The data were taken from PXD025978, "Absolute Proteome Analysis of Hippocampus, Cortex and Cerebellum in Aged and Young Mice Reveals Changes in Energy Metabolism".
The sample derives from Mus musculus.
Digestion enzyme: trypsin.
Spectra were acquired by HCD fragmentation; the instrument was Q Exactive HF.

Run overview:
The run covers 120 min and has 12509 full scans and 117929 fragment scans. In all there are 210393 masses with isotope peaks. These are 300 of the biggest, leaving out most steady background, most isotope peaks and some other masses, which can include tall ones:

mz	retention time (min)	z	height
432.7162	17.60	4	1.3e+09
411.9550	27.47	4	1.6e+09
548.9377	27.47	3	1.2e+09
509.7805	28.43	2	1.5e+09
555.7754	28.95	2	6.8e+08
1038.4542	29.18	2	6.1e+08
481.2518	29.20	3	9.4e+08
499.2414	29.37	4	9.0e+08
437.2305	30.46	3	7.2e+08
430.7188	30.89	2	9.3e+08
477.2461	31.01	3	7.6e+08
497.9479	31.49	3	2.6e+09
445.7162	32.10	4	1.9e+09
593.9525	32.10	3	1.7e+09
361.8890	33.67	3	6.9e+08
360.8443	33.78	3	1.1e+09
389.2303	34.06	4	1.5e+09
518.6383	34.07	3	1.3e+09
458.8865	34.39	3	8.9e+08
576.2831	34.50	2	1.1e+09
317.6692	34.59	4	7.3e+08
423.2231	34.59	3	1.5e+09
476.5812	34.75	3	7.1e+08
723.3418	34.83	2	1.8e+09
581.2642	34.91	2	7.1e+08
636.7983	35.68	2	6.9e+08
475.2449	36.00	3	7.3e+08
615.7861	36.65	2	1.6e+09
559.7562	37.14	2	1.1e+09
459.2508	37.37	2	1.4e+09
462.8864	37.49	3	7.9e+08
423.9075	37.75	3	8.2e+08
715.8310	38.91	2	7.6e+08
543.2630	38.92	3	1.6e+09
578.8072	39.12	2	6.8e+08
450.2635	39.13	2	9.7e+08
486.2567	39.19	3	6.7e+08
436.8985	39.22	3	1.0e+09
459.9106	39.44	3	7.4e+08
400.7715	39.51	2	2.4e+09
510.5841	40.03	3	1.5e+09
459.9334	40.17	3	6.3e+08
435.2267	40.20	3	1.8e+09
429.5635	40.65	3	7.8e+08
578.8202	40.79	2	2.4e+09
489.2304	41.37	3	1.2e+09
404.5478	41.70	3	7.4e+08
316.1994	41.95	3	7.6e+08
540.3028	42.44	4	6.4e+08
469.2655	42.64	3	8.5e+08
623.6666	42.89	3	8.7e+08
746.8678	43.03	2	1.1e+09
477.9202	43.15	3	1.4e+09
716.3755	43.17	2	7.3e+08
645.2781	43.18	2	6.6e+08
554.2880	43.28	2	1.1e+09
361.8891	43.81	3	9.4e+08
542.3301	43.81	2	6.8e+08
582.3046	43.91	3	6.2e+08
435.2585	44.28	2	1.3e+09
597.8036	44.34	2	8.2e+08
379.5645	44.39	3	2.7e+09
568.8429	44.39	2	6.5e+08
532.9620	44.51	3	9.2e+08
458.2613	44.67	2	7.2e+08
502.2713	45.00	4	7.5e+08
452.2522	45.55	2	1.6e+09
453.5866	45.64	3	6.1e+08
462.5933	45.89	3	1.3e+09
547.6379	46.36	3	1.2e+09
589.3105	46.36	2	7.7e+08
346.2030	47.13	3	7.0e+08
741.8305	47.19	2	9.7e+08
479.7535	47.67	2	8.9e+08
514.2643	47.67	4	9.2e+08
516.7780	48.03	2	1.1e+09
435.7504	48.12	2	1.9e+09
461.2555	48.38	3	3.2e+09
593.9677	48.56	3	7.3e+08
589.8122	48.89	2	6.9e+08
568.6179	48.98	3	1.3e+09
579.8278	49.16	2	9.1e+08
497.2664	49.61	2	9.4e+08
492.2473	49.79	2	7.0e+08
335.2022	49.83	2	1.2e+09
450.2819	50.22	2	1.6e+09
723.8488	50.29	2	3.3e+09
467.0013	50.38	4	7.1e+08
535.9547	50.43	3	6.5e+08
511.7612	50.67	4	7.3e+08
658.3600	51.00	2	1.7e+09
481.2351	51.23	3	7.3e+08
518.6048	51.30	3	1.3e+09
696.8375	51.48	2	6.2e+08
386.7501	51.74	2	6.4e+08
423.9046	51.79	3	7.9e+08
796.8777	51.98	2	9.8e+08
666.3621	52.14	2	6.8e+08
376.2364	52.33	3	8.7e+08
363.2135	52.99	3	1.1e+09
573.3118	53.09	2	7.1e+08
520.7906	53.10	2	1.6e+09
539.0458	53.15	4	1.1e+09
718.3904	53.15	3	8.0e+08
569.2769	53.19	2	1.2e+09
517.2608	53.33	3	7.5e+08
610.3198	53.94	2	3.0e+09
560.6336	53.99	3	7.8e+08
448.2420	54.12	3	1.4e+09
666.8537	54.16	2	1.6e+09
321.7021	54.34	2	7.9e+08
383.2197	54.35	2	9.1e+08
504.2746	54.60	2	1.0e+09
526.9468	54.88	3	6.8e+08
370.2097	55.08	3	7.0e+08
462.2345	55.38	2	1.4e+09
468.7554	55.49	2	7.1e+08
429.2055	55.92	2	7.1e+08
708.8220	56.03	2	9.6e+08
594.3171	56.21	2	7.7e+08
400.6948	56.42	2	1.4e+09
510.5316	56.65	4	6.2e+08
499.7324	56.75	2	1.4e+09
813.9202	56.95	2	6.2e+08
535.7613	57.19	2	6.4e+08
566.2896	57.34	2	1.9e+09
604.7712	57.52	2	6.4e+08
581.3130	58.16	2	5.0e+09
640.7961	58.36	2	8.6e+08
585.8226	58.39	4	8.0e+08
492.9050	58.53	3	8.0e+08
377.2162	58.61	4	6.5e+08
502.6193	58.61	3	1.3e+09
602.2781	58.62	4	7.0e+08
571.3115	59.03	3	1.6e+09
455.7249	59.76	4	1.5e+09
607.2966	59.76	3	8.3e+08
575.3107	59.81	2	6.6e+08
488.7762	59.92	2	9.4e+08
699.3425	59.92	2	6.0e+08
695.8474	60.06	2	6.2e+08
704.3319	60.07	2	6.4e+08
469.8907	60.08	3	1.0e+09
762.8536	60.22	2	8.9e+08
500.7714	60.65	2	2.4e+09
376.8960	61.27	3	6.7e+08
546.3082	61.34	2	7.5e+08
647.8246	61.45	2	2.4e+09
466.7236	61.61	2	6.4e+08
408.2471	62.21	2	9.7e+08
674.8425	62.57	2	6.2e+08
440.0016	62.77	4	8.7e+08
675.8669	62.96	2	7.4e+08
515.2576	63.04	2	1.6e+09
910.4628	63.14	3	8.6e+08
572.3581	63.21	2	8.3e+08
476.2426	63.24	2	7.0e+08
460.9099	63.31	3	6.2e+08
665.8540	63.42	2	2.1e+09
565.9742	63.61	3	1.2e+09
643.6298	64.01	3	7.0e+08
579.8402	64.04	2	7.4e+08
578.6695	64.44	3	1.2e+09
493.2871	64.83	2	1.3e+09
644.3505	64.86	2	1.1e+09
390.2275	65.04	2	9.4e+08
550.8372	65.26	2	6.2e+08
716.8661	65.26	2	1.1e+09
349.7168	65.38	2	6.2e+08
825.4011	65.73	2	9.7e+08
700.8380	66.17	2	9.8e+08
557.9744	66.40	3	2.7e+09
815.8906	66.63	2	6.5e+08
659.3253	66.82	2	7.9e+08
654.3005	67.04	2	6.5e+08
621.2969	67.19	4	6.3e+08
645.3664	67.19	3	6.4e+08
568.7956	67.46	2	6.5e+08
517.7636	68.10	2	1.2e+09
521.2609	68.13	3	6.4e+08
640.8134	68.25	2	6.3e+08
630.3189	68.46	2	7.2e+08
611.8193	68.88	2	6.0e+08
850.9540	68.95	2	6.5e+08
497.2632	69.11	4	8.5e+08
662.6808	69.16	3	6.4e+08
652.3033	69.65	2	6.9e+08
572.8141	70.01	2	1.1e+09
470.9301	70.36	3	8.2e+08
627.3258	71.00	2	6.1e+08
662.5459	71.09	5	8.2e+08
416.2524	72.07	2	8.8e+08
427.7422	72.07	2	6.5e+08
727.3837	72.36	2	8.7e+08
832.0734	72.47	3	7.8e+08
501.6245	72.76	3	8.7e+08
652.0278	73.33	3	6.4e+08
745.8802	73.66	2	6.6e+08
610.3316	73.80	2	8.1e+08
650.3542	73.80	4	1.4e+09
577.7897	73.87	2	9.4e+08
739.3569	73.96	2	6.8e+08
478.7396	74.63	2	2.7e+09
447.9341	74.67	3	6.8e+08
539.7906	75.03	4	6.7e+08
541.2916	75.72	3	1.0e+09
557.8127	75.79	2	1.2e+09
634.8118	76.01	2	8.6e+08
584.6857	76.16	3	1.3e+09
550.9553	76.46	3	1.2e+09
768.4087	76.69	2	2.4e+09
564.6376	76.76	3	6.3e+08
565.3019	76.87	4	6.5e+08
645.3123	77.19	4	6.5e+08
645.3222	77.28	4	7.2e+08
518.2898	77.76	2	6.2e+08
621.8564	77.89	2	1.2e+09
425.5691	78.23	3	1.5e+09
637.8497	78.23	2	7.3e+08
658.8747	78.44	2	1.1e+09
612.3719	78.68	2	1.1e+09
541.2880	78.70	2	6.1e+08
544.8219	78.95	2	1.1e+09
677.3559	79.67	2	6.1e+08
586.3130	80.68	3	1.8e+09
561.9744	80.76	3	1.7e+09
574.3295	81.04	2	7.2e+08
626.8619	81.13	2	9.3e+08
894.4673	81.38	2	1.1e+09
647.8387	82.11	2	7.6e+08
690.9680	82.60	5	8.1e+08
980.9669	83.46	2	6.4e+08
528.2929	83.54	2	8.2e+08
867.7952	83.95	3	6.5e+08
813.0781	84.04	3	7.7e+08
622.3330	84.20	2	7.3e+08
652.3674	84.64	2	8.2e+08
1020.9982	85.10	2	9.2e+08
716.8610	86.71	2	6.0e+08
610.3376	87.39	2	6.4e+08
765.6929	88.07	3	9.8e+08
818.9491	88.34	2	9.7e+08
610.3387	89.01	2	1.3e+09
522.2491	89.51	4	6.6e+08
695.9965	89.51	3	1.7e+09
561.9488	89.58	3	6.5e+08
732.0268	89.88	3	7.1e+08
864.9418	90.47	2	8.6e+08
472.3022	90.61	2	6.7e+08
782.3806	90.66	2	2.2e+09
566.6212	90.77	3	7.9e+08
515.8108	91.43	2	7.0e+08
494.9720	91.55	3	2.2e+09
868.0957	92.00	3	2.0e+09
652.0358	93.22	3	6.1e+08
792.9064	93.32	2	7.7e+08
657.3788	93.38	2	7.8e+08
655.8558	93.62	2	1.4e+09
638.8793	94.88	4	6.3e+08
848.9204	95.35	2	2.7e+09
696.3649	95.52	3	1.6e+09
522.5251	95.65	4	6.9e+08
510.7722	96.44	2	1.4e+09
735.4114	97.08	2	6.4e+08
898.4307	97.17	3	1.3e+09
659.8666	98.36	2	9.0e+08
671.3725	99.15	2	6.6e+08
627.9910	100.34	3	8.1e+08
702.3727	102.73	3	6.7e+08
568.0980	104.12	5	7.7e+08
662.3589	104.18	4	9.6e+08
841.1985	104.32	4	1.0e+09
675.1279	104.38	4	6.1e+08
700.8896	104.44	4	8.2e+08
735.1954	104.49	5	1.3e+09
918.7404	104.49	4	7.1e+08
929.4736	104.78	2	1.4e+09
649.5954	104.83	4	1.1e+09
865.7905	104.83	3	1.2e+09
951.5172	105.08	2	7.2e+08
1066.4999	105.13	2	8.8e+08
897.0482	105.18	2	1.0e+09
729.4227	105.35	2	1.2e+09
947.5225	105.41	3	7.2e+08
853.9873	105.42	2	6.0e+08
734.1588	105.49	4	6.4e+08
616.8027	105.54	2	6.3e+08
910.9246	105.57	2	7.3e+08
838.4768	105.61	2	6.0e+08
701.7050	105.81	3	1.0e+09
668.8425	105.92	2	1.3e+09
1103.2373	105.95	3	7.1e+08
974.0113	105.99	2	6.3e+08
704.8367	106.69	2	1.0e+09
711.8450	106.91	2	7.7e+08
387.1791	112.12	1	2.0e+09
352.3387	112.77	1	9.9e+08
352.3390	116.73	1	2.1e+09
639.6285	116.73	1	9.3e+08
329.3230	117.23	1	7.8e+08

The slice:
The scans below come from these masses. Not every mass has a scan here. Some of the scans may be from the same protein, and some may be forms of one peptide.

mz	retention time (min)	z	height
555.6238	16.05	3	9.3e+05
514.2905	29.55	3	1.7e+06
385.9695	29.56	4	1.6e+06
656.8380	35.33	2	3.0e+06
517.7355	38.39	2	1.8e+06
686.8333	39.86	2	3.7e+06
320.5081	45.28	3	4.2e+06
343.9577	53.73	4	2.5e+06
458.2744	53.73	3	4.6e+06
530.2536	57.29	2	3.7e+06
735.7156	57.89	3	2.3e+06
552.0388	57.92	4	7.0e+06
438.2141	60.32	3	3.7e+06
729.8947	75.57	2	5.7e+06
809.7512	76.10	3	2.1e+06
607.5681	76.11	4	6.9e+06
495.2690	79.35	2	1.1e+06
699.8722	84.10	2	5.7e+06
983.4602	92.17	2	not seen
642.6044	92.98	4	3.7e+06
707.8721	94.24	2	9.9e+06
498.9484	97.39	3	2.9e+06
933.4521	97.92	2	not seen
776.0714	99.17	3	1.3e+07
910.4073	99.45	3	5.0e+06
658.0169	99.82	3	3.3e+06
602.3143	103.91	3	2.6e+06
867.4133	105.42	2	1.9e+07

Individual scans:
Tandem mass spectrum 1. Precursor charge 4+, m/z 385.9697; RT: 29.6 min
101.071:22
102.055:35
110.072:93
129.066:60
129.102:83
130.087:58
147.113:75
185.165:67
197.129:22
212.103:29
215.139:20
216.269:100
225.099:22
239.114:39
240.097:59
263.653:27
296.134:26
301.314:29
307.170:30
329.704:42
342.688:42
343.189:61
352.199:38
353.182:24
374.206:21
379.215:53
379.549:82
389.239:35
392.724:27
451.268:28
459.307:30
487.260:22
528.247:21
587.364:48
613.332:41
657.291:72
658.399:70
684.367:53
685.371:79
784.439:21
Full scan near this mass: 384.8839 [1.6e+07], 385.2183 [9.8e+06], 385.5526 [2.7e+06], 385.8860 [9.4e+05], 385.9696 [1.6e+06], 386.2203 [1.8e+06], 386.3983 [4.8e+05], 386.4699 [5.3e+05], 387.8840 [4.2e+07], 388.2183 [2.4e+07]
Peak labels:
- 147.113: y1 +K
- 459.307: y4 +VRG
- 587.364: y5 +Q
- 658.399: y6 +A
- 329.704: y6^2
- 129.102: y1-H2O
- 130.087: y1-NH3
- 101.071: imm(Q)
- 102.055: imm(E)
Interpretation: LDRANAEIAQVRGK, good, 90%

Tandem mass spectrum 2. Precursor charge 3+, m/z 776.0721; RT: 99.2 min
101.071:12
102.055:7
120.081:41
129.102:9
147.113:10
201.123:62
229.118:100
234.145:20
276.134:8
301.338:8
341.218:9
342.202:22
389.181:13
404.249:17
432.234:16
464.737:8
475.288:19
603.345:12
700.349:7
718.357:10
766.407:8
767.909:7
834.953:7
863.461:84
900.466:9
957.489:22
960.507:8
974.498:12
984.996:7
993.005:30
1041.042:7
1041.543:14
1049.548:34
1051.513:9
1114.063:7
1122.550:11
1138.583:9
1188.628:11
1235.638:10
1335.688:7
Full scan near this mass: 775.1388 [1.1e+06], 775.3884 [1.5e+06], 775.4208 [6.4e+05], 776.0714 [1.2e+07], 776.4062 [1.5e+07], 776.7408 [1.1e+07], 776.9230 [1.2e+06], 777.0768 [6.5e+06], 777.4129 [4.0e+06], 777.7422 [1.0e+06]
Peak labels:
- 147.113: y1 +K
- 234.145: y2 +S
- 404.249: y4 +GL
- 475.288: y5 +A
- 603.345: y6 +Q
- 766.407: y7 +Y
- 863.461: y8 +P
- 432.234: y8^2
- 1138.583: y10 +FQ
- 834.953: y14^2
- 900.466: y15^2 +M
- 957.489: y16^2 +N
- 993.005: y17^2 +A
- 1049.548: y18^2 +L
- 1114.063: y19^2 +E
- 229.118: b2 +VE
- 342.202: b3 +L
- 464.737: b8^2
- 1041.543: b9 +L
- 1188.628: b10 +F
- 1335.688: b11 +F
- 129.102: y1-H2O
- 974.498: y9-NH3
- 1041.042: y18-NH3^2
- 201.123: a2
- 276.134: internal-FQ
- 389.181: internal-QPY
- 101.071: imm(Q)
- 102.055: imm(E)
- 120.081: imm(F)
Interpretation: VELANMNRLFFQPYQAGLSK, firm, 99%

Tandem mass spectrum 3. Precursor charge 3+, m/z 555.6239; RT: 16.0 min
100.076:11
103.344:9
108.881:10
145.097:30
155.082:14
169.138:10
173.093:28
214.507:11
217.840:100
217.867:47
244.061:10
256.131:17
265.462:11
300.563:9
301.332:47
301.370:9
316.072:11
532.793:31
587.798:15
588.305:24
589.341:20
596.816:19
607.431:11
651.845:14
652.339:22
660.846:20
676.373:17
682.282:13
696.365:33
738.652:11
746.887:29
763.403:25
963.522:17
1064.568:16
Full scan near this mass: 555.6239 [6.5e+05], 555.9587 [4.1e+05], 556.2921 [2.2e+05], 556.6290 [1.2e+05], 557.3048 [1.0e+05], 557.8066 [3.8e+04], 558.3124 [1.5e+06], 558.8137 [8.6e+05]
Peak labels:
- 589.341: y5
- 676.373: y6 +S
- 763.403: y7 +S
- 963.522: y9 +SL
- 1064.568: y10 +T
- 532.793: y10^2
- 596.816: y11^2 +Q
- 660.846: y12^2 +Q
- 696.365: y13^2 +A
- 746.887: y14^2 +T
- 173.093: b2 +AT
- 588.305: y11-NH3^2
- 651.845: y12-H2O^2
- 652.339: y12-NH3^2
- 155.082: b2-H2O
- 256.131: b3-H2O
- 145.097: a2
Interpretation: ATTAQQTSLSSGTRQK, firm, 99%

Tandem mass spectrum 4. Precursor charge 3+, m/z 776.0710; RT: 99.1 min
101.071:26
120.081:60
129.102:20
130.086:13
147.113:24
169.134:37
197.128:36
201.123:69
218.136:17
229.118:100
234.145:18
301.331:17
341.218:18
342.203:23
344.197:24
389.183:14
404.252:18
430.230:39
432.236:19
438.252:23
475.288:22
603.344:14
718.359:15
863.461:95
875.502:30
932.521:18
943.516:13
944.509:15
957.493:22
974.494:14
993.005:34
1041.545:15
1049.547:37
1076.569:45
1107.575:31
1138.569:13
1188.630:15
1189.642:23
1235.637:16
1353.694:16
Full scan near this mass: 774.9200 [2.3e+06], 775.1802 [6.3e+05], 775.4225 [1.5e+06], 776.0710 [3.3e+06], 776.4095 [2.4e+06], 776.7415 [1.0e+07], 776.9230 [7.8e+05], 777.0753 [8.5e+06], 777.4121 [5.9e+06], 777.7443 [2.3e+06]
The same precursor as scan 2 and at about the same time. Shared peaks include scan 2's y4, y5, y6, y8, y8^2, y16^2, y17^2 and y18^2.
Peak labels:
- 147.113: y1 +K
- 234.145: y2 +S
- 404.252: y4 +GL
- 475.288: y5 +A
- 603.344: y6 +Q
- 863.461: y8 +PY
- 432.236: y8^2
- 957.493: y16^2
- 993.005: y17^2 +A
- 1049.547: y18^2 +L
- 229.118: b2 +VE
- 342.203: b3 +L
- 1041.545: b9
- 1188.630: b10 +F
- 129.102: y1-H2O
- 130.086: y1-NH3
- 974.494: y9-NH3
- 201.123: a2
- 389.183: internal-QPY
- 101.071: imm(Q)
- 120.081: imm(F)
Interpretation: VELANMNRLFFQPYQAGLSK, firm, 99%

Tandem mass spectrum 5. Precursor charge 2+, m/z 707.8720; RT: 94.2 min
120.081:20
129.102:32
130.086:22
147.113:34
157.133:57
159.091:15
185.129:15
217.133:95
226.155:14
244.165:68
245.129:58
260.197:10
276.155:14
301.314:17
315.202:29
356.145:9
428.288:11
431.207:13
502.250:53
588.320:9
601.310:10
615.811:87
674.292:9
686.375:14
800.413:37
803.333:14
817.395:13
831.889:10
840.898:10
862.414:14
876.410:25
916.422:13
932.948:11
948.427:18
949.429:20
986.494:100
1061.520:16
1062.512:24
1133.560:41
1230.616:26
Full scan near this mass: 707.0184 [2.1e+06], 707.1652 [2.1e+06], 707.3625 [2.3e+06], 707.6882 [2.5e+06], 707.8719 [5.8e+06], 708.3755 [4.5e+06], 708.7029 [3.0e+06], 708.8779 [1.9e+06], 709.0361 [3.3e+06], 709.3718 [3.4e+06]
Peak labels:
- 147.113: y1 +K
- 244.165: y2 +P
- 315.202: y3 +A
- 428.288: y4 +I
- 686.375: y6 +EE
- 800.413: y7 +N
- 986.494: y8 +W
- 1133.560: y9 +F
- 1230.616: y10 +P
- 615.811: y10^2
- 185.129: b2 +AL
- 129.102: y1-H2O
- 130.086: y1-NH3
- 226.155: y2-H2O
- 157.133: a2
- 217.133: internal-PF-CO
- 245.129: internal-PF
- 431.207: internal-PFW
- 674.292: internal-PFWNE
- 803.333: internal-PFWNEE
- 120.081: imm(F)
- 159.091: imm(W)
Interpretation: ALPFWNEEIAPK, firm, 99%

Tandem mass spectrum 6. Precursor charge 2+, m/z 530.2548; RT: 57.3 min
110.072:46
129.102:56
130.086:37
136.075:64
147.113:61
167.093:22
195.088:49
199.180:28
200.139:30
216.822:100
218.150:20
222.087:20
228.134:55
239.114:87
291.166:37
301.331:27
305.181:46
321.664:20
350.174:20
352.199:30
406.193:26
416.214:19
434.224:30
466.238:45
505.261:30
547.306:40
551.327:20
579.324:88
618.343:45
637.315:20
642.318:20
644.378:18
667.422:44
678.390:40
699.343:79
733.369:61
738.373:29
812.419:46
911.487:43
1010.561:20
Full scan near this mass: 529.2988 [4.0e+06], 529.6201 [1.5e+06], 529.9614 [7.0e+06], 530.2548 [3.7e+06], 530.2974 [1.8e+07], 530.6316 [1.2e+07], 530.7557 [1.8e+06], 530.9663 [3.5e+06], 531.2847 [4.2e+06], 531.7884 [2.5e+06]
Peak labels:
- 147.113: y1 +K
- 637.315: y5
- 738.373: y6 +T
- 129.102: y1-H2O
- 130.086: y1-NH3
- 136.075: imm(Y)
Interpretation: GTYTFDIDK, good, 90%

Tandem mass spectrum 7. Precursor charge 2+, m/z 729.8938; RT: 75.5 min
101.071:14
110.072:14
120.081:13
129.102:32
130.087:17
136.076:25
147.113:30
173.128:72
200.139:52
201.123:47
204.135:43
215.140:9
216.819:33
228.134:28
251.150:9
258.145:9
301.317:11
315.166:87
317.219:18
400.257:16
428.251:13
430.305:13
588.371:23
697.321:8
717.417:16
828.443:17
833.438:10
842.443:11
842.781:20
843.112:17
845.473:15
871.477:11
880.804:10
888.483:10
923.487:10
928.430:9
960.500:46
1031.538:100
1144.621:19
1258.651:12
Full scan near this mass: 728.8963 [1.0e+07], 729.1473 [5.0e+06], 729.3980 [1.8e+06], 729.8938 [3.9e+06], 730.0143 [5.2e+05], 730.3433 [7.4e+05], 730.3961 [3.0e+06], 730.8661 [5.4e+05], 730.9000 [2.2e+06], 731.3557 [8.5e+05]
Peak labels:
- 147.113: y1 +K
- 204.135: y2 +G
- 317.219: y3 +L
- 430.305: y4 +L
- 588.371: y6 +GT
- 717.417: y7 +E
- 845.473: y8 +Q
- 960.500: y9 +D
- 1031.538: y10 +A
- 1144.621: y11 +I
- 201.123: b2 +SL
- 315.166: b3 +N
- 428.251: b4 +I
- 928.430: b9
- 129.102: y1-H2O
- 130.087: y1-NH3
- 828.443: y8-NH3
- 173.128: a2
- 400.257: a4
- 200.139: internal-LN-CO
- 215.140: internal-TL
- 228.134: internal-LN
- 101.071: imm(Q)
Interpretation: SLNIADQEGTLLGK, firm, 99%

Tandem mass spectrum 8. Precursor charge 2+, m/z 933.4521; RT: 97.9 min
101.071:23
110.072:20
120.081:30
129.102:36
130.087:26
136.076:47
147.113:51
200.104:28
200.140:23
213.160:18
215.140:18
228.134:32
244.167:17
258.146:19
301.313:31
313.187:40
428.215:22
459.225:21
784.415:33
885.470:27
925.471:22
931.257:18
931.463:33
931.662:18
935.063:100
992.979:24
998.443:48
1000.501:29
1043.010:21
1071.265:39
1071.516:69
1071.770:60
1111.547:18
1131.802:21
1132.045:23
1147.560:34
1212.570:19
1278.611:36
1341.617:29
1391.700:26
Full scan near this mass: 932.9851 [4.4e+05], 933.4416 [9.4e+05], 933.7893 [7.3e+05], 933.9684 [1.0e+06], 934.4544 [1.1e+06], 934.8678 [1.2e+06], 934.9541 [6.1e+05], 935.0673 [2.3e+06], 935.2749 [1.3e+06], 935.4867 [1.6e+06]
Peak labels:
- 147.113: y1 +K
- 784.415: y7
- 885.470: y8 +T
- 1000.501: y9 +D
- 1147.560: y10 +F
- 459.225: b4
- 129.102: y1-H2O
- 130.087: y1-NH3
- 101.071: imm(Q)
- 120.081: imm(F)
- 136.076: imm(Y)
Interpretation: (-17.03)-QALYLM(+15.99)FDTPQESPVK, good, 90%

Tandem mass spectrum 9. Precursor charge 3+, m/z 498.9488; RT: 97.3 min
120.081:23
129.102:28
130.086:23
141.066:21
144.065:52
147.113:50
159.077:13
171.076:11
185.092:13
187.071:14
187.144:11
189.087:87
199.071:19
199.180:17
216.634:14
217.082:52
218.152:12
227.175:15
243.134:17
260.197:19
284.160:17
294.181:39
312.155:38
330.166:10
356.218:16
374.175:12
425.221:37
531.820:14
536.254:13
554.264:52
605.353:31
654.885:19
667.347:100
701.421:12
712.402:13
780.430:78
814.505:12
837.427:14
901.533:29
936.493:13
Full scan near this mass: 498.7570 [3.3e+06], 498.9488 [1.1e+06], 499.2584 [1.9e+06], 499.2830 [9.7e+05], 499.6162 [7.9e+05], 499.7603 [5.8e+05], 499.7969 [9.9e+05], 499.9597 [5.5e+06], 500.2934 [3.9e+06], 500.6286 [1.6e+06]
Peak labels:
- 147.113: y1 +K
- 260.197: y2 +I
- 187.144: y3^2 +I
- 531.820: y9^2
- 605.353: y10^2 +F
- 654.885: y11^2 +V
- 712.402: y12^2 +D
- 187.071: b2 +AD
- 129.102: y1-H2O
- 130.086: y1-NH3
- 159.077: a2
- 356.218: internal-IEI
- 120.081: imm(F)
Interpretation: ADVFSRFGIEIIK, firm, 99%
Probably mixed in: DTLLEMFK, charge 2, m/z 498.76; its peaks: b2 217.082, y2 294.181, b3 330.166, y3 425.221, y4 554.264, y5 667.347, y6 780.430

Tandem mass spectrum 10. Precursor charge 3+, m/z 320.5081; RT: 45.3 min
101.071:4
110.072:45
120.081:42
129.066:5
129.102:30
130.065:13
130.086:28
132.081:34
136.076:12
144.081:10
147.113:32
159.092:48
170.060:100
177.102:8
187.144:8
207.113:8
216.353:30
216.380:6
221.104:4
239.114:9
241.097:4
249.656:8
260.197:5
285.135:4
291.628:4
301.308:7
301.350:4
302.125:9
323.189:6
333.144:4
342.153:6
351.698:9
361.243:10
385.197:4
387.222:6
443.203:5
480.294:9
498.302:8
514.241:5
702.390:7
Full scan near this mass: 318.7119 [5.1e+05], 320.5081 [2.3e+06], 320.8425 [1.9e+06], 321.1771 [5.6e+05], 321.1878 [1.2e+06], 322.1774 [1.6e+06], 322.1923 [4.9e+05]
Peak labels:
- 147.113: y1 +K
- 260.197: y2 +I
- 361.243: y3 +T
- 498.302: y4 +H
- 249.656: y4^2
- 323.189: y5^2 +F
- 702.390: y6 +G
- 351.698: y6^2
- 387.222: y7^2 +A
- 129.102: y1-H2O
- 130.086: y1-NH3
- 480.294: y4-H2O
- 101.071: internal-AG-CO
- 129.066: internal-AG
- 221.104: internal-HT-H2O
- 239.114: internal-HT
- 285.135: internal-FH
- 342.153: internal-GFH
- 443.203: internal-GFHT
- 110.072: imm(H)
- 120.081: imm(F)
- 159.092: imm(W)
Interpretation: WAGFHTIK, firm, 99%

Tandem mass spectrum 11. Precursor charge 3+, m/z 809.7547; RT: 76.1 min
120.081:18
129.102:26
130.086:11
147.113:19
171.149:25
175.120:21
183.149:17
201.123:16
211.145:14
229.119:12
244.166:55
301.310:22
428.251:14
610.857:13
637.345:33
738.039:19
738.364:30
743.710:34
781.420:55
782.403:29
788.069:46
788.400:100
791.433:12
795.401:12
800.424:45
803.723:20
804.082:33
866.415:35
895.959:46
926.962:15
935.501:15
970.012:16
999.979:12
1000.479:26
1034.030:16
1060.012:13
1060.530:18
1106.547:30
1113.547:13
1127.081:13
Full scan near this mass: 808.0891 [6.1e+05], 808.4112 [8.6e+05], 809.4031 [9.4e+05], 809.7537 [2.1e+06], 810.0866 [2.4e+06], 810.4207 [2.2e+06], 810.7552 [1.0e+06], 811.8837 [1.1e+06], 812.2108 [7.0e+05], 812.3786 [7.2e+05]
Peak labels:
- 175.120: y1 +R
- 637.345: y4 +YLW
- 866.415: y6 +ND
- 743.710: y17^3
- 610.857: b10^2
- 781.420: b13^2 +PED
- 895.959: b15^2 +ND
- 1034.030: b17^2 +YL
- 1127.081: b18^2 +W
- 1106.547: y17-NH3^2
- 171.149: a2
- 804.082: parent-NH3^3
Interpretation: VVPQIRIEREPEDNDYLWR, good, 90%

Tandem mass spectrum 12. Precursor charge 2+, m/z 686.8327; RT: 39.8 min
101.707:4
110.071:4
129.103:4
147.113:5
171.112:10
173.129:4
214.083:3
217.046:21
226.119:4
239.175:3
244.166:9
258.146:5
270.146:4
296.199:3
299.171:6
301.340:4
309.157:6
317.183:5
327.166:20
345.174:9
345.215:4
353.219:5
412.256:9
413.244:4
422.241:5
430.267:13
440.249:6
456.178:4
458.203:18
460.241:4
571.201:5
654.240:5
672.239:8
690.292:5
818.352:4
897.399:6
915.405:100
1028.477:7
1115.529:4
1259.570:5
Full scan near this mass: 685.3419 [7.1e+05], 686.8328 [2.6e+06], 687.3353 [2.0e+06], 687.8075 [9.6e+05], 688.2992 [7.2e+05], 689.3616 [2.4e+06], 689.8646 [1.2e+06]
Peak labels:
- 147.113: y1 +K
- 244.166: y2 +P
- 345.215: y3 +T
- 460.241: y4 +D
- 690.292: y6 +DD
- 818.352: y7 +Q
- 915.405: y8 +P
- 458.203: y8^2
- 1028.477: y9 +L
- 1115.529: y10 +S
- 1259.570: y12 +GS
- 171.112: b2 +LG
- 258.146: b3 +S
- 345.174: b4 +S
- 129.103: y1-H2O
- 897.399: y8-H2O
- 327.166: b4-H2O
- 440.249: b5-H2O
- 317.183: a4
- 226.119: internal-PQ
- 571.201: internal-PQDDD
Interpretation: LGSSLPQDDDTPK, firm, 99%

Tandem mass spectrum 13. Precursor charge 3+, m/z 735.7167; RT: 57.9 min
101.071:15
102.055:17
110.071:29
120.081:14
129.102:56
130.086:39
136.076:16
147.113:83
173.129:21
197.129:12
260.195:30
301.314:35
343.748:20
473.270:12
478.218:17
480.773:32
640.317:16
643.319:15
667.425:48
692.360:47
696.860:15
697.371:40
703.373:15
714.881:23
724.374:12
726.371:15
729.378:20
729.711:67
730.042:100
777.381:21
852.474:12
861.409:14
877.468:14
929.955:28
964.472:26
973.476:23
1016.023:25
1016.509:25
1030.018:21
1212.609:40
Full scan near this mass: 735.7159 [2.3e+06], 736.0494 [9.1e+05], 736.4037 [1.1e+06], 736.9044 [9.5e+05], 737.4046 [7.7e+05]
Peak labels:
- 147.113: y1 +K
- 260.195: y2 +L
- 777.381: y7
- 697.371: y18^3
- 480.773: b8^2
- 714.881: b12^2
- 929.955: b16^2
- 973.476: b17^2 +S
- 1030.018: b18^2 +L
- 129.102: y1-H2O
- 130.086: y1-NH3
- 964.472: b17-H2O^2
- 729.711: parent-H2O^3
- 730.042: parent-NH3^3
- 102.055: imm(E)
- 136.076: imm(Y)
Interpretation: DRRYAGLKPEELPTCESLK, good, 90%

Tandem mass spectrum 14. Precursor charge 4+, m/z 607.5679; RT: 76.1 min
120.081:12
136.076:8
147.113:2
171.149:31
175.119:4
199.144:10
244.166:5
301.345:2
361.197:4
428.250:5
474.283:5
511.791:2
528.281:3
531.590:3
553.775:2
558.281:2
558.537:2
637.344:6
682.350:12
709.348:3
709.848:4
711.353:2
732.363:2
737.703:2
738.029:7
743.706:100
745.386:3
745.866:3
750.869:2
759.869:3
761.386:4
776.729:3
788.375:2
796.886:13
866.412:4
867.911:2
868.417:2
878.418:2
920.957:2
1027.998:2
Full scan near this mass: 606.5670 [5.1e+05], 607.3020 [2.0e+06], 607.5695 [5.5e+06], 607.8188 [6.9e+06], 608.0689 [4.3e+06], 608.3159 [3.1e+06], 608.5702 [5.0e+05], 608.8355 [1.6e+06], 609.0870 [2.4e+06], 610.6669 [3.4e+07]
The same neutral mass as scan 11, in a different charge state and at about the same time. Shared peaks include that scan's y1, y4, y6 and y17^3.
Peak labels:
- 175.119: y1 +R
- 361.197: y2 +W
- 474.283: y3 +L
- 637.344: y4 +Y
- 866.412: y6 +ND
- 867.911: y13^2
- 711.353: y16^3 +QIR
- 743.706: y17^3 +P
- 776.729: y18^3 +V
- 199.144: b2 +VV
- 171.149: a2
- 528.281: internal-IERE
- 136.076: imm(Y)
- 868.417: y13^2+i
Interpretation: VVPQIRIEREPEDNDYLWR, firm, 99%

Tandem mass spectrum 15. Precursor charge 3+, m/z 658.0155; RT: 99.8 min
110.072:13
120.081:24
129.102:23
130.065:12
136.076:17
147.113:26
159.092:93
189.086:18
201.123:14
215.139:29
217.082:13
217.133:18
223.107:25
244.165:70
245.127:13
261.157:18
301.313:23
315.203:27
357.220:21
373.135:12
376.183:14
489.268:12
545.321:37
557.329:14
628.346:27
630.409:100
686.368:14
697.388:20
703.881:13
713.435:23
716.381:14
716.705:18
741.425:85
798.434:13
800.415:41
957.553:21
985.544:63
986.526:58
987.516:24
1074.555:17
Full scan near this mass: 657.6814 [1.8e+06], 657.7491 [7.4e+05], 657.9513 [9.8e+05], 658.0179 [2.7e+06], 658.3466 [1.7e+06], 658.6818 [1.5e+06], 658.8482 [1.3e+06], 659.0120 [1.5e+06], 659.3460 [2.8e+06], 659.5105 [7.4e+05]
Peak labels:
- 147.113: y1 +K
- 244.165: y2 +P
- 315.203: y3 +A
- 557.329: y5 +EI
- 686.368: y6 +E
- 800.415: y7 +N
- 217.082: b2 +DT
- 628.346: b6
- 741.425: b7 +L
- 985.544: b9 +PF
- 129.102: y1-H2O
- 189.086: a2
- 713.435: a7
- 957.553: a9
- 215.139: internal-TI
- 217.133: internal-PF-CO
- 245.127: internal-PF
- 373.135: internal-NEE
- 120.081: imm(F)
- 159.092: imm(W)
Interpretation: DTIARALPFWNEEIAPK via the M+1 peak, firm, 99%

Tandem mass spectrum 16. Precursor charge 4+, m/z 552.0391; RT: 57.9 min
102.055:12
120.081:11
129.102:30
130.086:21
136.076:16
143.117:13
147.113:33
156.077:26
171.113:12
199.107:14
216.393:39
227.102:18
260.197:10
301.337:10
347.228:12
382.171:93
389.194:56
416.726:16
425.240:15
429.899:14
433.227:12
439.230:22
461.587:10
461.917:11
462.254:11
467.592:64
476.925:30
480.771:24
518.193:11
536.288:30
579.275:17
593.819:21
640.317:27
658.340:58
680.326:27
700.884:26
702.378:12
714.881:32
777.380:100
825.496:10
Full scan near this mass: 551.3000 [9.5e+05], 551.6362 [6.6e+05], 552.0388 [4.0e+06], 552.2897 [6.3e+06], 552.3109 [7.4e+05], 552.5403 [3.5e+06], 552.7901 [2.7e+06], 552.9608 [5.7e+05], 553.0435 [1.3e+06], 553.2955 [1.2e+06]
The same neutral mass as scan 13, at another charge and at about the same time. Shared peaks include scan 13's b8^2, b12^2, y1, y2 and y7.
Peak labels:
- 147.113: y1 +K
- 260.197: y2 +L
- 347.228: y3 +S
- 579.275: y5 +CE
- 680.326: y6 +T
- 777.380: y7 +P
- 389.194: y7^2
- 416.726: b7^2
- 480.771: b8^2 +K
- 593.819: b10^2 +PE
- 658.340: b11^2 +E
- 439.230: b11^3
- 714.881: b12^2 +L
- 476.925: b12^3
- 129.102: y1-H2O
- 130.086: y1-NH3
- 143.117: internal-GL-CO
- 171.113: internal-GL
- 199.107: internal-PT
- 227.102: internal-PE
- 518.193: internal-PTCES
- 102.055: imm(E)
- 136.076: imm(Y)
Interpretation: DRRYAGLKPEELPTCESLK, firm, 99%

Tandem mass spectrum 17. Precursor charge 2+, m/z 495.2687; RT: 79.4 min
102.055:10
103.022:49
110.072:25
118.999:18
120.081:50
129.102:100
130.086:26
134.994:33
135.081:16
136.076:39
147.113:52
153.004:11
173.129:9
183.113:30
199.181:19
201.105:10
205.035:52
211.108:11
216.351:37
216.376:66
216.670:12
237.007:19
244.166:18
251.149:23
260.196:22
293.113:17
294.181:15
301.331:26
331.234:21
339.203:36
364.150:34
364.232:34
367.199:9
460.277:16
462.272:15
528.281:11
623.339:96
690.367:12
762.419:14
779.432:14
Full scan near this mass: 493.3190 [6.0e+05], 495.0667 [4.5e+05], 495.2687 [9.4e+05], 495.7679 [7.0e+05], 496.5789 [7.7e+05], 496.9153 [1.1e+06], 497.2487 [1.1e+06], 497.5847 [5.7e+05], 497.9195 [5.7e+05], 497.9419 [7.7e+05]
Peak labels: -
Interpretation: unknown

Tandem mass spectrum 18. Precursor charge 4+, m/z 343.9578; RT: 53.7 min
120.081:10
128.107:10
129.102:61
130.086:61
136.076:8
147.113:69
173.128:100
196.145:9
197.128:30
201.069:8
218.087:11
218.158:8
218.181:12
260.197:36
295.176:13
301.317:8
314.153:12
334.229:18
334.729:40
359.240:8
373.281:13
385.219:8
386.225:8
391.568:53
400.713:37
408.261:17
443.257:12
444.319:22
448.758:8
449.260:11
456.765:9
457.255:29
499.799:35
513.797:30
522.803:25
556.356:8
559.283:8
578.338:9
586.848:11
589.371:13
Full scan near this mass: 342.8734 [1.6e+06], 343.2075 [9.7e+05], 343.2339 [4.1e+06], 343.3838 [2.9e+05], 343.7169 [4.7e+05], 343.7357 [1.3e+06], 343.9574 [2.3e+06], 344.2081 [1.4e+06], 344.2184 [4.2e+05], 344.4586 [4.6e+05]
Peak labels:
- 147.113: y1 +K
- 260.197: y2 +L
- 373.281: y3 +L
- 586.848: y9^2
- 391.568: y9^3
- 129.102: y1-H2O
- 130.086: y1-NH3
- 578.338: y9-NH3^2
- 314.153: b3-H2O
- 173.128: a2
- 385.219: internal-DRL
Interpretation: SIMRLQDRLLK, good, 90%

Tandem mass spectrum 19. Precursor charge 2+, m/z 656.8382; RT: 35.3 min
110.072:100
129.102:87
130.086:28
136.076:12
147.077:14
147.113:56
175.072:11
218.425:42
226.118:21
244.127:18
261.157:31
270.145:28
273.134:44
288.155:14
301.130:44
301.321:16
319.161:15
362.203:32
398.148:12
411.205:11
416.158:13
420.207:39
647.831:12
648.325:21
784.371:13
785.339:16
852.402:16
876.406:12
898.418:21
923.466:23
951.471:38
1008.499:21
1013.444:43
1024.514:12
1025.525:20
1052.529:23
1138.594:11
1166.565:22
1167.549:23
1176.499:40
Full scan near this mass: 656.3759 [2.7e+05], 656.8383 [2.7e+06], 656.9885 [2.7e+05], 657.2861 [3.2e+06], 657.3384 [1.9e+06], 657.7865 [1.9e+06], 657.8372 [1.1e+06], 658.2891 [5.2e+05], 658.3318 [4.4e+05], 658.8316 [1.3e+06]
Peak labels:
- 147.113: y1 +K
- 261.157: y2 +N
- 362.203: y3 +T
- 1025.525: y8
- 1138.594: y9 +L
- 175.072: b2 +SS
- 288.155: b3 +L
- 852.402: b7
- 951.471: b8 +V
- 1052.529: b9 +T
- 1166.565: b10 +N
- 129.102: y1-H2O
- 130.086: y1-NH3
- 244.127: y2-NH3
- 1008.499: y8-NH3
- 270.145: b3-H2O
- 147.077: a2
- 647.831: parent-H2O^2
- 648.325: parent-NH3^2
- 136.076: imm(Y)
Interpretation: SSLMNRYVTNK, firm, 99%
Probably mixed in: HYDLSYDTGDK, charge 2, m/z 657.29; its peaks: b2 301.130, y3 319.161, b3 416.158, y4 420.207, y8 898.418, y9 1013.444, y10 1176.499

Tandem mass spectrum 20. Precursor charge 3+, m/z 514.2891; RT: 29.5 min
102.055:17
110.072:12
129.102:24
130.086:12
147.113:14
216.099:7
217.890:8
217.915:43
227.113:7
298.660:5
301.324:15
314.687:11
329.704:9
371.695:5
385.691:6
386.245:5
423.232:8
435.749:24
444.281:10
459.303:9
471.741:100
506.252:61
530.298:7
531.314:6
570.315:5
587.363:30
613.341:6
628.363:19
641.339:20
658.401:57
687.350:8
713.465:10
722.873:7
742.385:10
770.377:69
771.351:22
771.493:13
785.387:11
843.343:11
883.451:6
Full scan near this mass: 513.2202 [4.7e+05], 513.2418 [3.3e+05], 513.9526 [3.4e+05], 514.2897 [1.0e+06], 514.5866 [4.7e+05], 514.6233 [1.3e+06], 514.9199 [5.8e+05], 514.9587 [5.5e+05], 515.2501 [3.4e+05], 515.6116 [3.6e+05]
The same neutral mass as scan 1, in a different charge state and at about the same time. Shared peaks include that scan's y1, y4, y5, y6 and y6^2.
Peak labels:
- 147.113: y1 +K
- 459.303: y4 +VRG
- 587.363: y5 +Q
- 658.401: y6 +A
- 329.704: y6^2
- 771.493: y7 +I
- 386.245: y7^2
- 641.339: b6
- 770.377: b7 +E
- 385.691: b7^2
- 883.451: b8 +I
- 129.102: y1-H2O
- 130.086: y1-NH3
- 570.315: y11-NH3^2
- 613.341: a6
- 742.385: a7
- 102.055: imm(E)
Interpretation: LDRANAEIAQVRGK, good, 90%

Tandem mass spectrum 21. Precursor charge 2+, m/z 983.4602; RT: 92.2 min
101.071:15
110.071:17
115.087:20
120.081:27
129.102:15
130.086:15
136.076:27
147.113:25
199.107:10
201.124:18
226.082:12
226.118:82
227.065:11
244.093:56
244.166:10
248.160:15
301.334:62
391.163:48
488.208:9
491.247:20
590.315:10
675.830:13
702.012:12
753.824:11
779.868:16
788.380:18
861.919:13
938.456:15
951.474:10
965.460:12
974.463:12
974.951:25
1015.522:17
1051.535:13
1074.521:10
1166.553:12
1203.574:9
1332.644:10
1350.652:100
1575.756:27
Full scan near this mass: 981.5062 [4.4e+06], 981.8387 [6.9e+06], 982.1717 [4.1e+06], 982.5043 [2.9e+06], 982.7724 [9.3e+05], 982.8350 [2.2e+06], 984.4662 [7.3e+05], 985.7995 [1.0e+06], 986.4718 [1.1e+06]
Peak labels:
- 147.113: y1 +K
- 248.160: y2 +T
- 491.247: y4 +NE
- 590.315: y5 +V
- 938.456: y8 +SNF
- 1051.535: y9 +L
- 1166.553: y10 +D
- 1350.652: y12 +PS
- 675.830: y12^2
- 1575.756: y14 +PQ
- 788.380: y14^2
- 861.919: y15^2 +F
- 244.093: b2 +QD
- 391.163: b3 +F
- 488.208: b4 +P
- 129.102: y1-H2O
- 130.086: y1-NH3
- 1332.644: y12-H2O
- 779.868: y14-NH3^2
- 226.082: b2-H2O
- 227.065: b2-NH3
- 101.071: a1
- 974.463: parent-H2O^2
- 974.951: parent-NH3^2
- 201.124: internal-LS
- 226.118: internal-PQ
- 120.081: imm(F)
Interpretation: QDFPQPSDLSNFVNETK, firm, 99%

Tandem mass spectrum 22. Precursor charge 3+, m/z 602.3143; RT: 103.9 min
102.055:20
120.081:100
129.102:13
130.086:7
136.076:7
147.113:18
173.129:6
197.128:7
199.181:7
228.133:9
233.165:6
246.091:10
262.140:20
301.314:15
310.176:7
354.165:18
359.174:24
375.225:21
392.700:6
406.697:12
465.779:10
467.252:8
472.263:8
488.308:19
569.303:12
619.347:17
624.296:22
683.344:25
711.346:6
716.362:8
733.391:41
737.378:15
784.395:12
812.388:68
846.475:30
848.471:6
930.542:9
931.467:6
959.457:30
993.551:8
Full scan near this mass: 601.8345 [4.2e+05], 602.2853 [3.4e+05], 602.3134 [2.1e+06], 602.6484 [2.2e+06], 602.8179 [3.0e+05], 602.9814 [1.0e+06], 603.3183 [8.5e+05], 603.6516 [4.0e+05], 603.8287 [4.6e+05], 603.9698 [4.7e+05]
Peak labels:
- 147.113: y1 +K
- 262.140: y2 +D
- 375.225: y3 +L
- 488.308: y4 +L
- 619.347: y5 +M
- 310.176: y5^2
- 733.391: y6 +N
- 846.475: y7 +L
- 993.551: y8 +F
- 569.303: b5
- 683.344: b6 +N
- 812.388: b7 +E
- 406.697: b7^2
- 959.457: b8 +F
- 129.102: y1-H2O
- 130.086: y1-NH3
- 716.362: y6-NH3
- 784.395: a7
- 931.467: a8
- 228.133: internal-LN
- 246.091: internal-NM
- 359.174: internal-LNM
- 102.055: imm(E)
- 120.081: imm(F)
Interpretation: TPRVDNEFLNMLLDK, firm, 99%

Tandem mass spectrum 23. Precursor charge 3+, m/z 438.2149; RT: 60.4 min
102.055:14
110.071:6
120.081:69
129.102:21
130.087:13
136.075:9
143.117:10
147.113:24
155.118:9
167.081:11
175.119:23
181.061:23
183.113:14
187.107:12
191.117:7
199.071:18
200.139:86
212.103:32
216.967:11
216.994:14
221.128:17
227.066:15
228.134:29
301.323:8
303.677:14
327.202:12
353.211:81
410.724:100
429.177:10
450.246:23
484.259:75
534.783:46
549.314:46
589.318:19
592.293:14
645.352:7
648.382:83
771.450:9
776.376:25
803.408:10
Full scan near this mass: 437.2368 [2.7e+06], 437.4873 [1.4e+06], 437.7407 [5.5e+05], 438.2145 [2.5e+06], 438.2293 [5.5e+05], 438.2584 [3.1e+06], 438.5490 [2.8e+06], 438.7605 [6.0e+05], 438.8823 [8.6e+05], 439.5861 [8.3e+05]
Peak labels:
- 175.119: y1 +R
- 303.677: y4^2 +FRQ
- 353.211: y5^2 +V
- 410.724: y6^2 +D
- 484.259: y7^2 +F
- 534.783: y8^2 +T
- 592.293: y9^2 +D
- 589.318: y4-NH3
- 803.408: y6-NH3
- 227.066: b2-H2O
- 102.055: a1
- 120.081: imm(F)
Interpretation: EDTFDVFRQR, firm, 99%

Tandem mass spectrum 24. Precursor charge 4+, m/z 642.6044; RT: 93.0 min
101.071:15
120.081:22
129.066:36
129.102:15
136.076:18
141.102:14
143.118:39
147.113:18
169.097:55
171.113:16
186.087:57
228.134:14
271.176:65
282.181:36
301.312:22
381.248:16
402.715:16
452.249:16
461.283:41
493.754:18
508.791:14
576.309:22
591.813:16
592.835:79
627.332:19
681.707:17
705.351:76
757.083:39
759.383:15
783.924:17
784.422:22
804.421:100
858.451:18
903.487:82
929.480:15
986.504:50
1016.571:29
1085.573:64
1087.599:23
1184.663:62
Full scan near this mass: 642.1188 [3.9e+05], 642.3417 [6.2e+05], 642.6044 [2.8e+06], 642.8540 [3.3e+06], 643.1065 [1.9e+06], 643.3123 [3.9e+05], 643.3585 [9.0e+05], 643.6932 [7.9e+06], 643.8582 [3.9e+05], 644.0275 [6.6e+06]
Peak labels:
- 147.113: y1 +K
- 461.283: y4 +TRG
- 576.309: y5 +D
- 705.351: y6 +E
- 804.421: y7 +V
- 402.715: y7^2
- 903.487: y8 +V
- 452.249: y8^2
- 1016.571: y9 +I
- 508.791: y9^2
- 1087.599: y10 +A
- 1184.663: y11 +P
- 592.835: y11^2
- 757.083: y22^3
- 129.066: b2 +AG
- 186.087: b3 +G
- 129.102: y1-H2O
- 101.071: a2
- 141.102: internal-PA-CO
- 143.118: internal-GL-CO
- 169.097: internal-PA
- 171.113: internal-GL
- 228.134: internal-GGL
- 282.181: internal-PAI
- 381.248: internal-VPAI
- 120.081: imm(F)
Interpretation: AGGLGGLGTRPAFEVPAIVVEDTRGK, good, 90%

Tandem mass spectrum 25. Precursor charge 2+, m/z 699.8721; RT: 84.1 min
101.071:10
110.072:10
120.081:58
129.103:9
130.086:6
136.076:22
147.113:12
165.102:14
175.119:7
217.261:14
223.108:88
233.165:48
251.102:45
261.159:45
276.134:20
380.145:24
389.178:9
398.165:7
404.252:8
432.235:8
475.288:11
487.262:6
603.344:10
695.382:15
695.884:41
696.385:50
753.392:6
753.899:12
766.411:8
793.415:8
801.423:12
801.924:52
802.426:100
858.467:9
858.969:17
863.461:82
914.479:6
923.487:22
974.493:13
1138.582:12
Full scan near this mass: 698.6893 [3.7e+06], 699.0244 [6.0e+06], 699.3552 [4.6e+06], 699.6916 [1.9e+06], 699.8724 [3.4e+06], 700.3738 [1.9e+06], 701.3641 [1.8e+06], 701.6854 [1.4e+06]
Against scan 4, the neutral mass is about 927.46 Da lighter. Recurring here: scan 4's y1, y4, y5, y6, y8 and y8^2.
Peak labels:
- 147.113: y1 +K
- 404.252: y4 +GLS
- 475.288: y5 +A
- 603.344: y6 +Q
- 766.411: y7 +Y
- 863.461: y8 +P
- 432.235: y8^2
- 1138.582: y10 +FQ
- 261.159: b2 +LF
- 129.103: y1-H2O
- 130.086: y1-NH3
- 974.493: y9-NH3
- 487.262: y9-H2O^2
- 233.165: a2
- 101.071: imm(Q)
- 120.081: imm(F)
- 136.076: imm(Y)
Interpretation: LFFQPYQAGLSK, firm, 99%

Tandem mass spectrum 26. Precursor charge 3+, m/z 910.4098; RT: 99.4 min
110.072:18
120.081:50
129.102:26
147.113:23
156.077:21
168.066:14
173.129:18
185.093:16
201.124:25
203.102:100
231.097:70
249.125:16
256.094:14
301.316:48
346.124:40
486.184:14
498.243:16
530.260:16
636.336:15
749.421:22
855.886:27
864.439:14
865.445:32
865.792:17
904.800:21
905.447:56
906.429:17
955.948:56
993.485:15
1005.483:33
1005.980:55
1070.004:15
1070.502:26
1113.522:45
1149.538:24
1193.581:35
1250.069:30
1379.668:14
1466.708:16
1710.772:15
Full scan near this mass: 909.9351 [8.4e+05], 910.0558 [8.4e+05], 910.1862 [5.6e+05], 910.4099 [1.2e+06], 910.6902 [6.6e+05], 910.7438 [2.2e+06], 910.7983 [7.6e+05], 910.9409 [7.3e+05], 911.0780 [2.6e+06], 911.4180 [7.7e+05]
Peak labels:
- 147.113: y1 +K
- 636.336: y5
- 749.421: y6 +L
- 864.439: y7 +D
- 993.485: y8 +E
- 1193.581: y10 +SL
- 1379.668: y12 +GE
- 1466.708: y13 +S
- 1710.772: y15 +ED
- 855.886: y15^2
- 955.948: y17^2 +TV
- 1005.483: y18^2 +V
- 1070.004: y19^2 +E
- 1113.522: y20^2 +S
- 1250.069: y23^2 +DSA
- 231.097: b2 +TE
- 346.124: b3 +D
- 129.102: y1-H2O
- 486.184: b5-H2O
- 203.102: a2
- 173.129: internal-VT-CO
- 201.124: internal-VT
- 1005.980: y18^2+i
- 1070.502: y19^2+i
Interpretation: TEDSASEVTVEDSGESLEDLMARMK, firm, 99%

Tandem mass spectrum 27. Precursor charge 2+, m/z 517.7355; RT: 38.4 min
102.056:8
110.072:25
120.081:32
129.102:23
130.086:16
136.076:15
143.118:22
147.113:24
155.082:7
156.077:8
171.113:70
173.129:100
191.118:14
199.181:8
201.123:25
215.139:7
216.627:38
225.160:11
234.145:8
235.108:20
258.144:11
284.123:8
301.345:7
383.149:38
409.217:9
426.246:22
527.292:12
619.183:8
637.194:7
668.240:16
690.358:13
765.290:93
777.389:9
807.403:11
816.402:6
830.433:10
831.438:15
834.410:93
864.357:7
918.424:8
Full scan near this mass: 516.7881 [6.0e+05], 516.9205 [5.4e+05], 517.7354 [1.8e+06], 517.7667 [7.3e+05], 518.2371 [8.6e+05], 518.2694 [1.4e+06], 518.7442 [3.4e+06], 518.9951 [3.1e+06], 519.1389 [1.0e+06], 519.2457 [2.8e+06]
Peak labels:
- 147.113: y1 +K
- 668.240: y6
- 765.290: y7 +P
- 383.149: y7^2
- 864.357: y8 +V
- 171.113: b2 +VA
- 129.102: y1-H2O
- 130.086: y1-NH3
- 258.144: y2-H2O
- 143.118: a2
- 284.123: internal-PGE
- 619.183: internal-PGECCE
- 102.056: imm(E)
Interpretation: VAVPGECCEK, good, 90%
Probably mixed in: SLGSYTPGPR, charge 2, m/z 517.77; its peaks: b2 201.123, y4 426.246, y5 527.292, y6 690.358, y7 777.389, y8 834.410

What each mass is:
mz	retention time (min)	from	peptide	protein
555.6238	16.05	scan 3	ATTAQQTSLSSGTRQK	Sugp2
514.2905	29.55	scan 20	LDRANAEIAQVRGK	Tacc2
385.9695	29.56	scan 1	LDRANAEIAQVRGK	Tacc2
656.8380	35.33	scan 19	SSLMNRYVTNK	Rab9b (or a close relative)
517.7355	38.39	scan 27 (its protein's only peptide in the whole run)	VAVPGECCEK	Ccn3 (rests on one peptide)
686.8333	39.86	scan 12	LGSSLPQDDDTPK	Tacc2
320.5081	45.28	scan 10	WAGFHTIK	Sugp2
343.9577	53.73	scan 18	SIMRLQDRLLK	Sugp2
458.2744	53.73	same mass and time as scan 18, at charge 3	SIMRLQDRLLK	Sugp2
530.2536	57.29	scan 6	GTYTFDIDK	Tacc2
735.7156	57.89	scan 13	DRRYAGLKPEELPTCESLK	Pgam2
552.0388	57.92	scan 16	DRRYAGLKPEELPTCESLK	Pgam2
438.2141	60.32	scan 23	EDTFDVFRQR	Sugp2
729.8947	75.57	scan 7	SLNIADQEGTLLGK	Sugp2
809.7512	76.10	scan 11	VVPQIRIEREPEDNDYLWR	Slc4a4
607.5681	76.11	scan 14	VVPQIRIEREPEDNDYLWR	Slc4a4
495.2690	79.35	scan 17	unassigned	-
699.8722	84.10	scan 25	LFFQPYQAGLSK	Uba5
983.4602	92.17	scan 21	QDFPQPSDLSNFVNETK	Tacc2
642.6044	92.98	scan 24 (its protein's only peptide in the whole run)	AGGLGGLGTRPAFEVPAIVVEDTRGK	Gpr162 (rests on one peptide)
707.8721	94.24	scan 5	ALPFWNEEIAPK	Pgam2
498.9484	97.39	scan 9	ADVFSRFGIEIIK	Sugp2
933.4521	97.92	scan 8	(-17.03)-QALYLM(+15.99)FDTPQESPVK	Tacc2
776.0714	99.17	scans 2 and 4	VELANMNRLFFQPYQAGLSK	Uba5
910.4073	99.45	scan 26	TEDSASEVTVEDSGESLEDLMARMK	Uba5
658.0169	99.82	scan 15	DTIARALPFWNEEIAPK via the M+1 peak	Pgam2
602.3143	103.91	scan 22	TPRVDNEFLNMLLDK	Sugp2
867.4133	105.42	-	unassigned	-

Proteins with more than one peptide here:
- Scans 1, 6, 8, 12, 20 and 21: 5 peptides of Transforming acidic coiled-coil-containing protein 2 (Tacc2, Q9JJG0). These scans cover residues 526-534, 695-711, 733-745, 747-762 and 1086-1099 of its 1149 residues.
- Scans 2, 4, 25 and 26: 3 peptides of Ubiquitin-like modifier-activating enzyme 5 (Uba5, Q8VE47). These scans cover residues 106-125 and 377-401 of its 403 residues.
- Scans 3, 7, 9, 10, 18, 22 and 23: 7 peptides of SURP and G-patch domain-containing protein 2 (Sugp2, Q8CH09). These scans cover residues 206-219, 312-332, 385-399, 418-428, 679-694 and 1046-1055 of its 1067 residues.
- Scans 5, 13, 15 and 16: 3 peptides of Phosphoglycerate mutase 2 (Pgam2, O70250). These scans cover residues 139-174 of its 253 residues.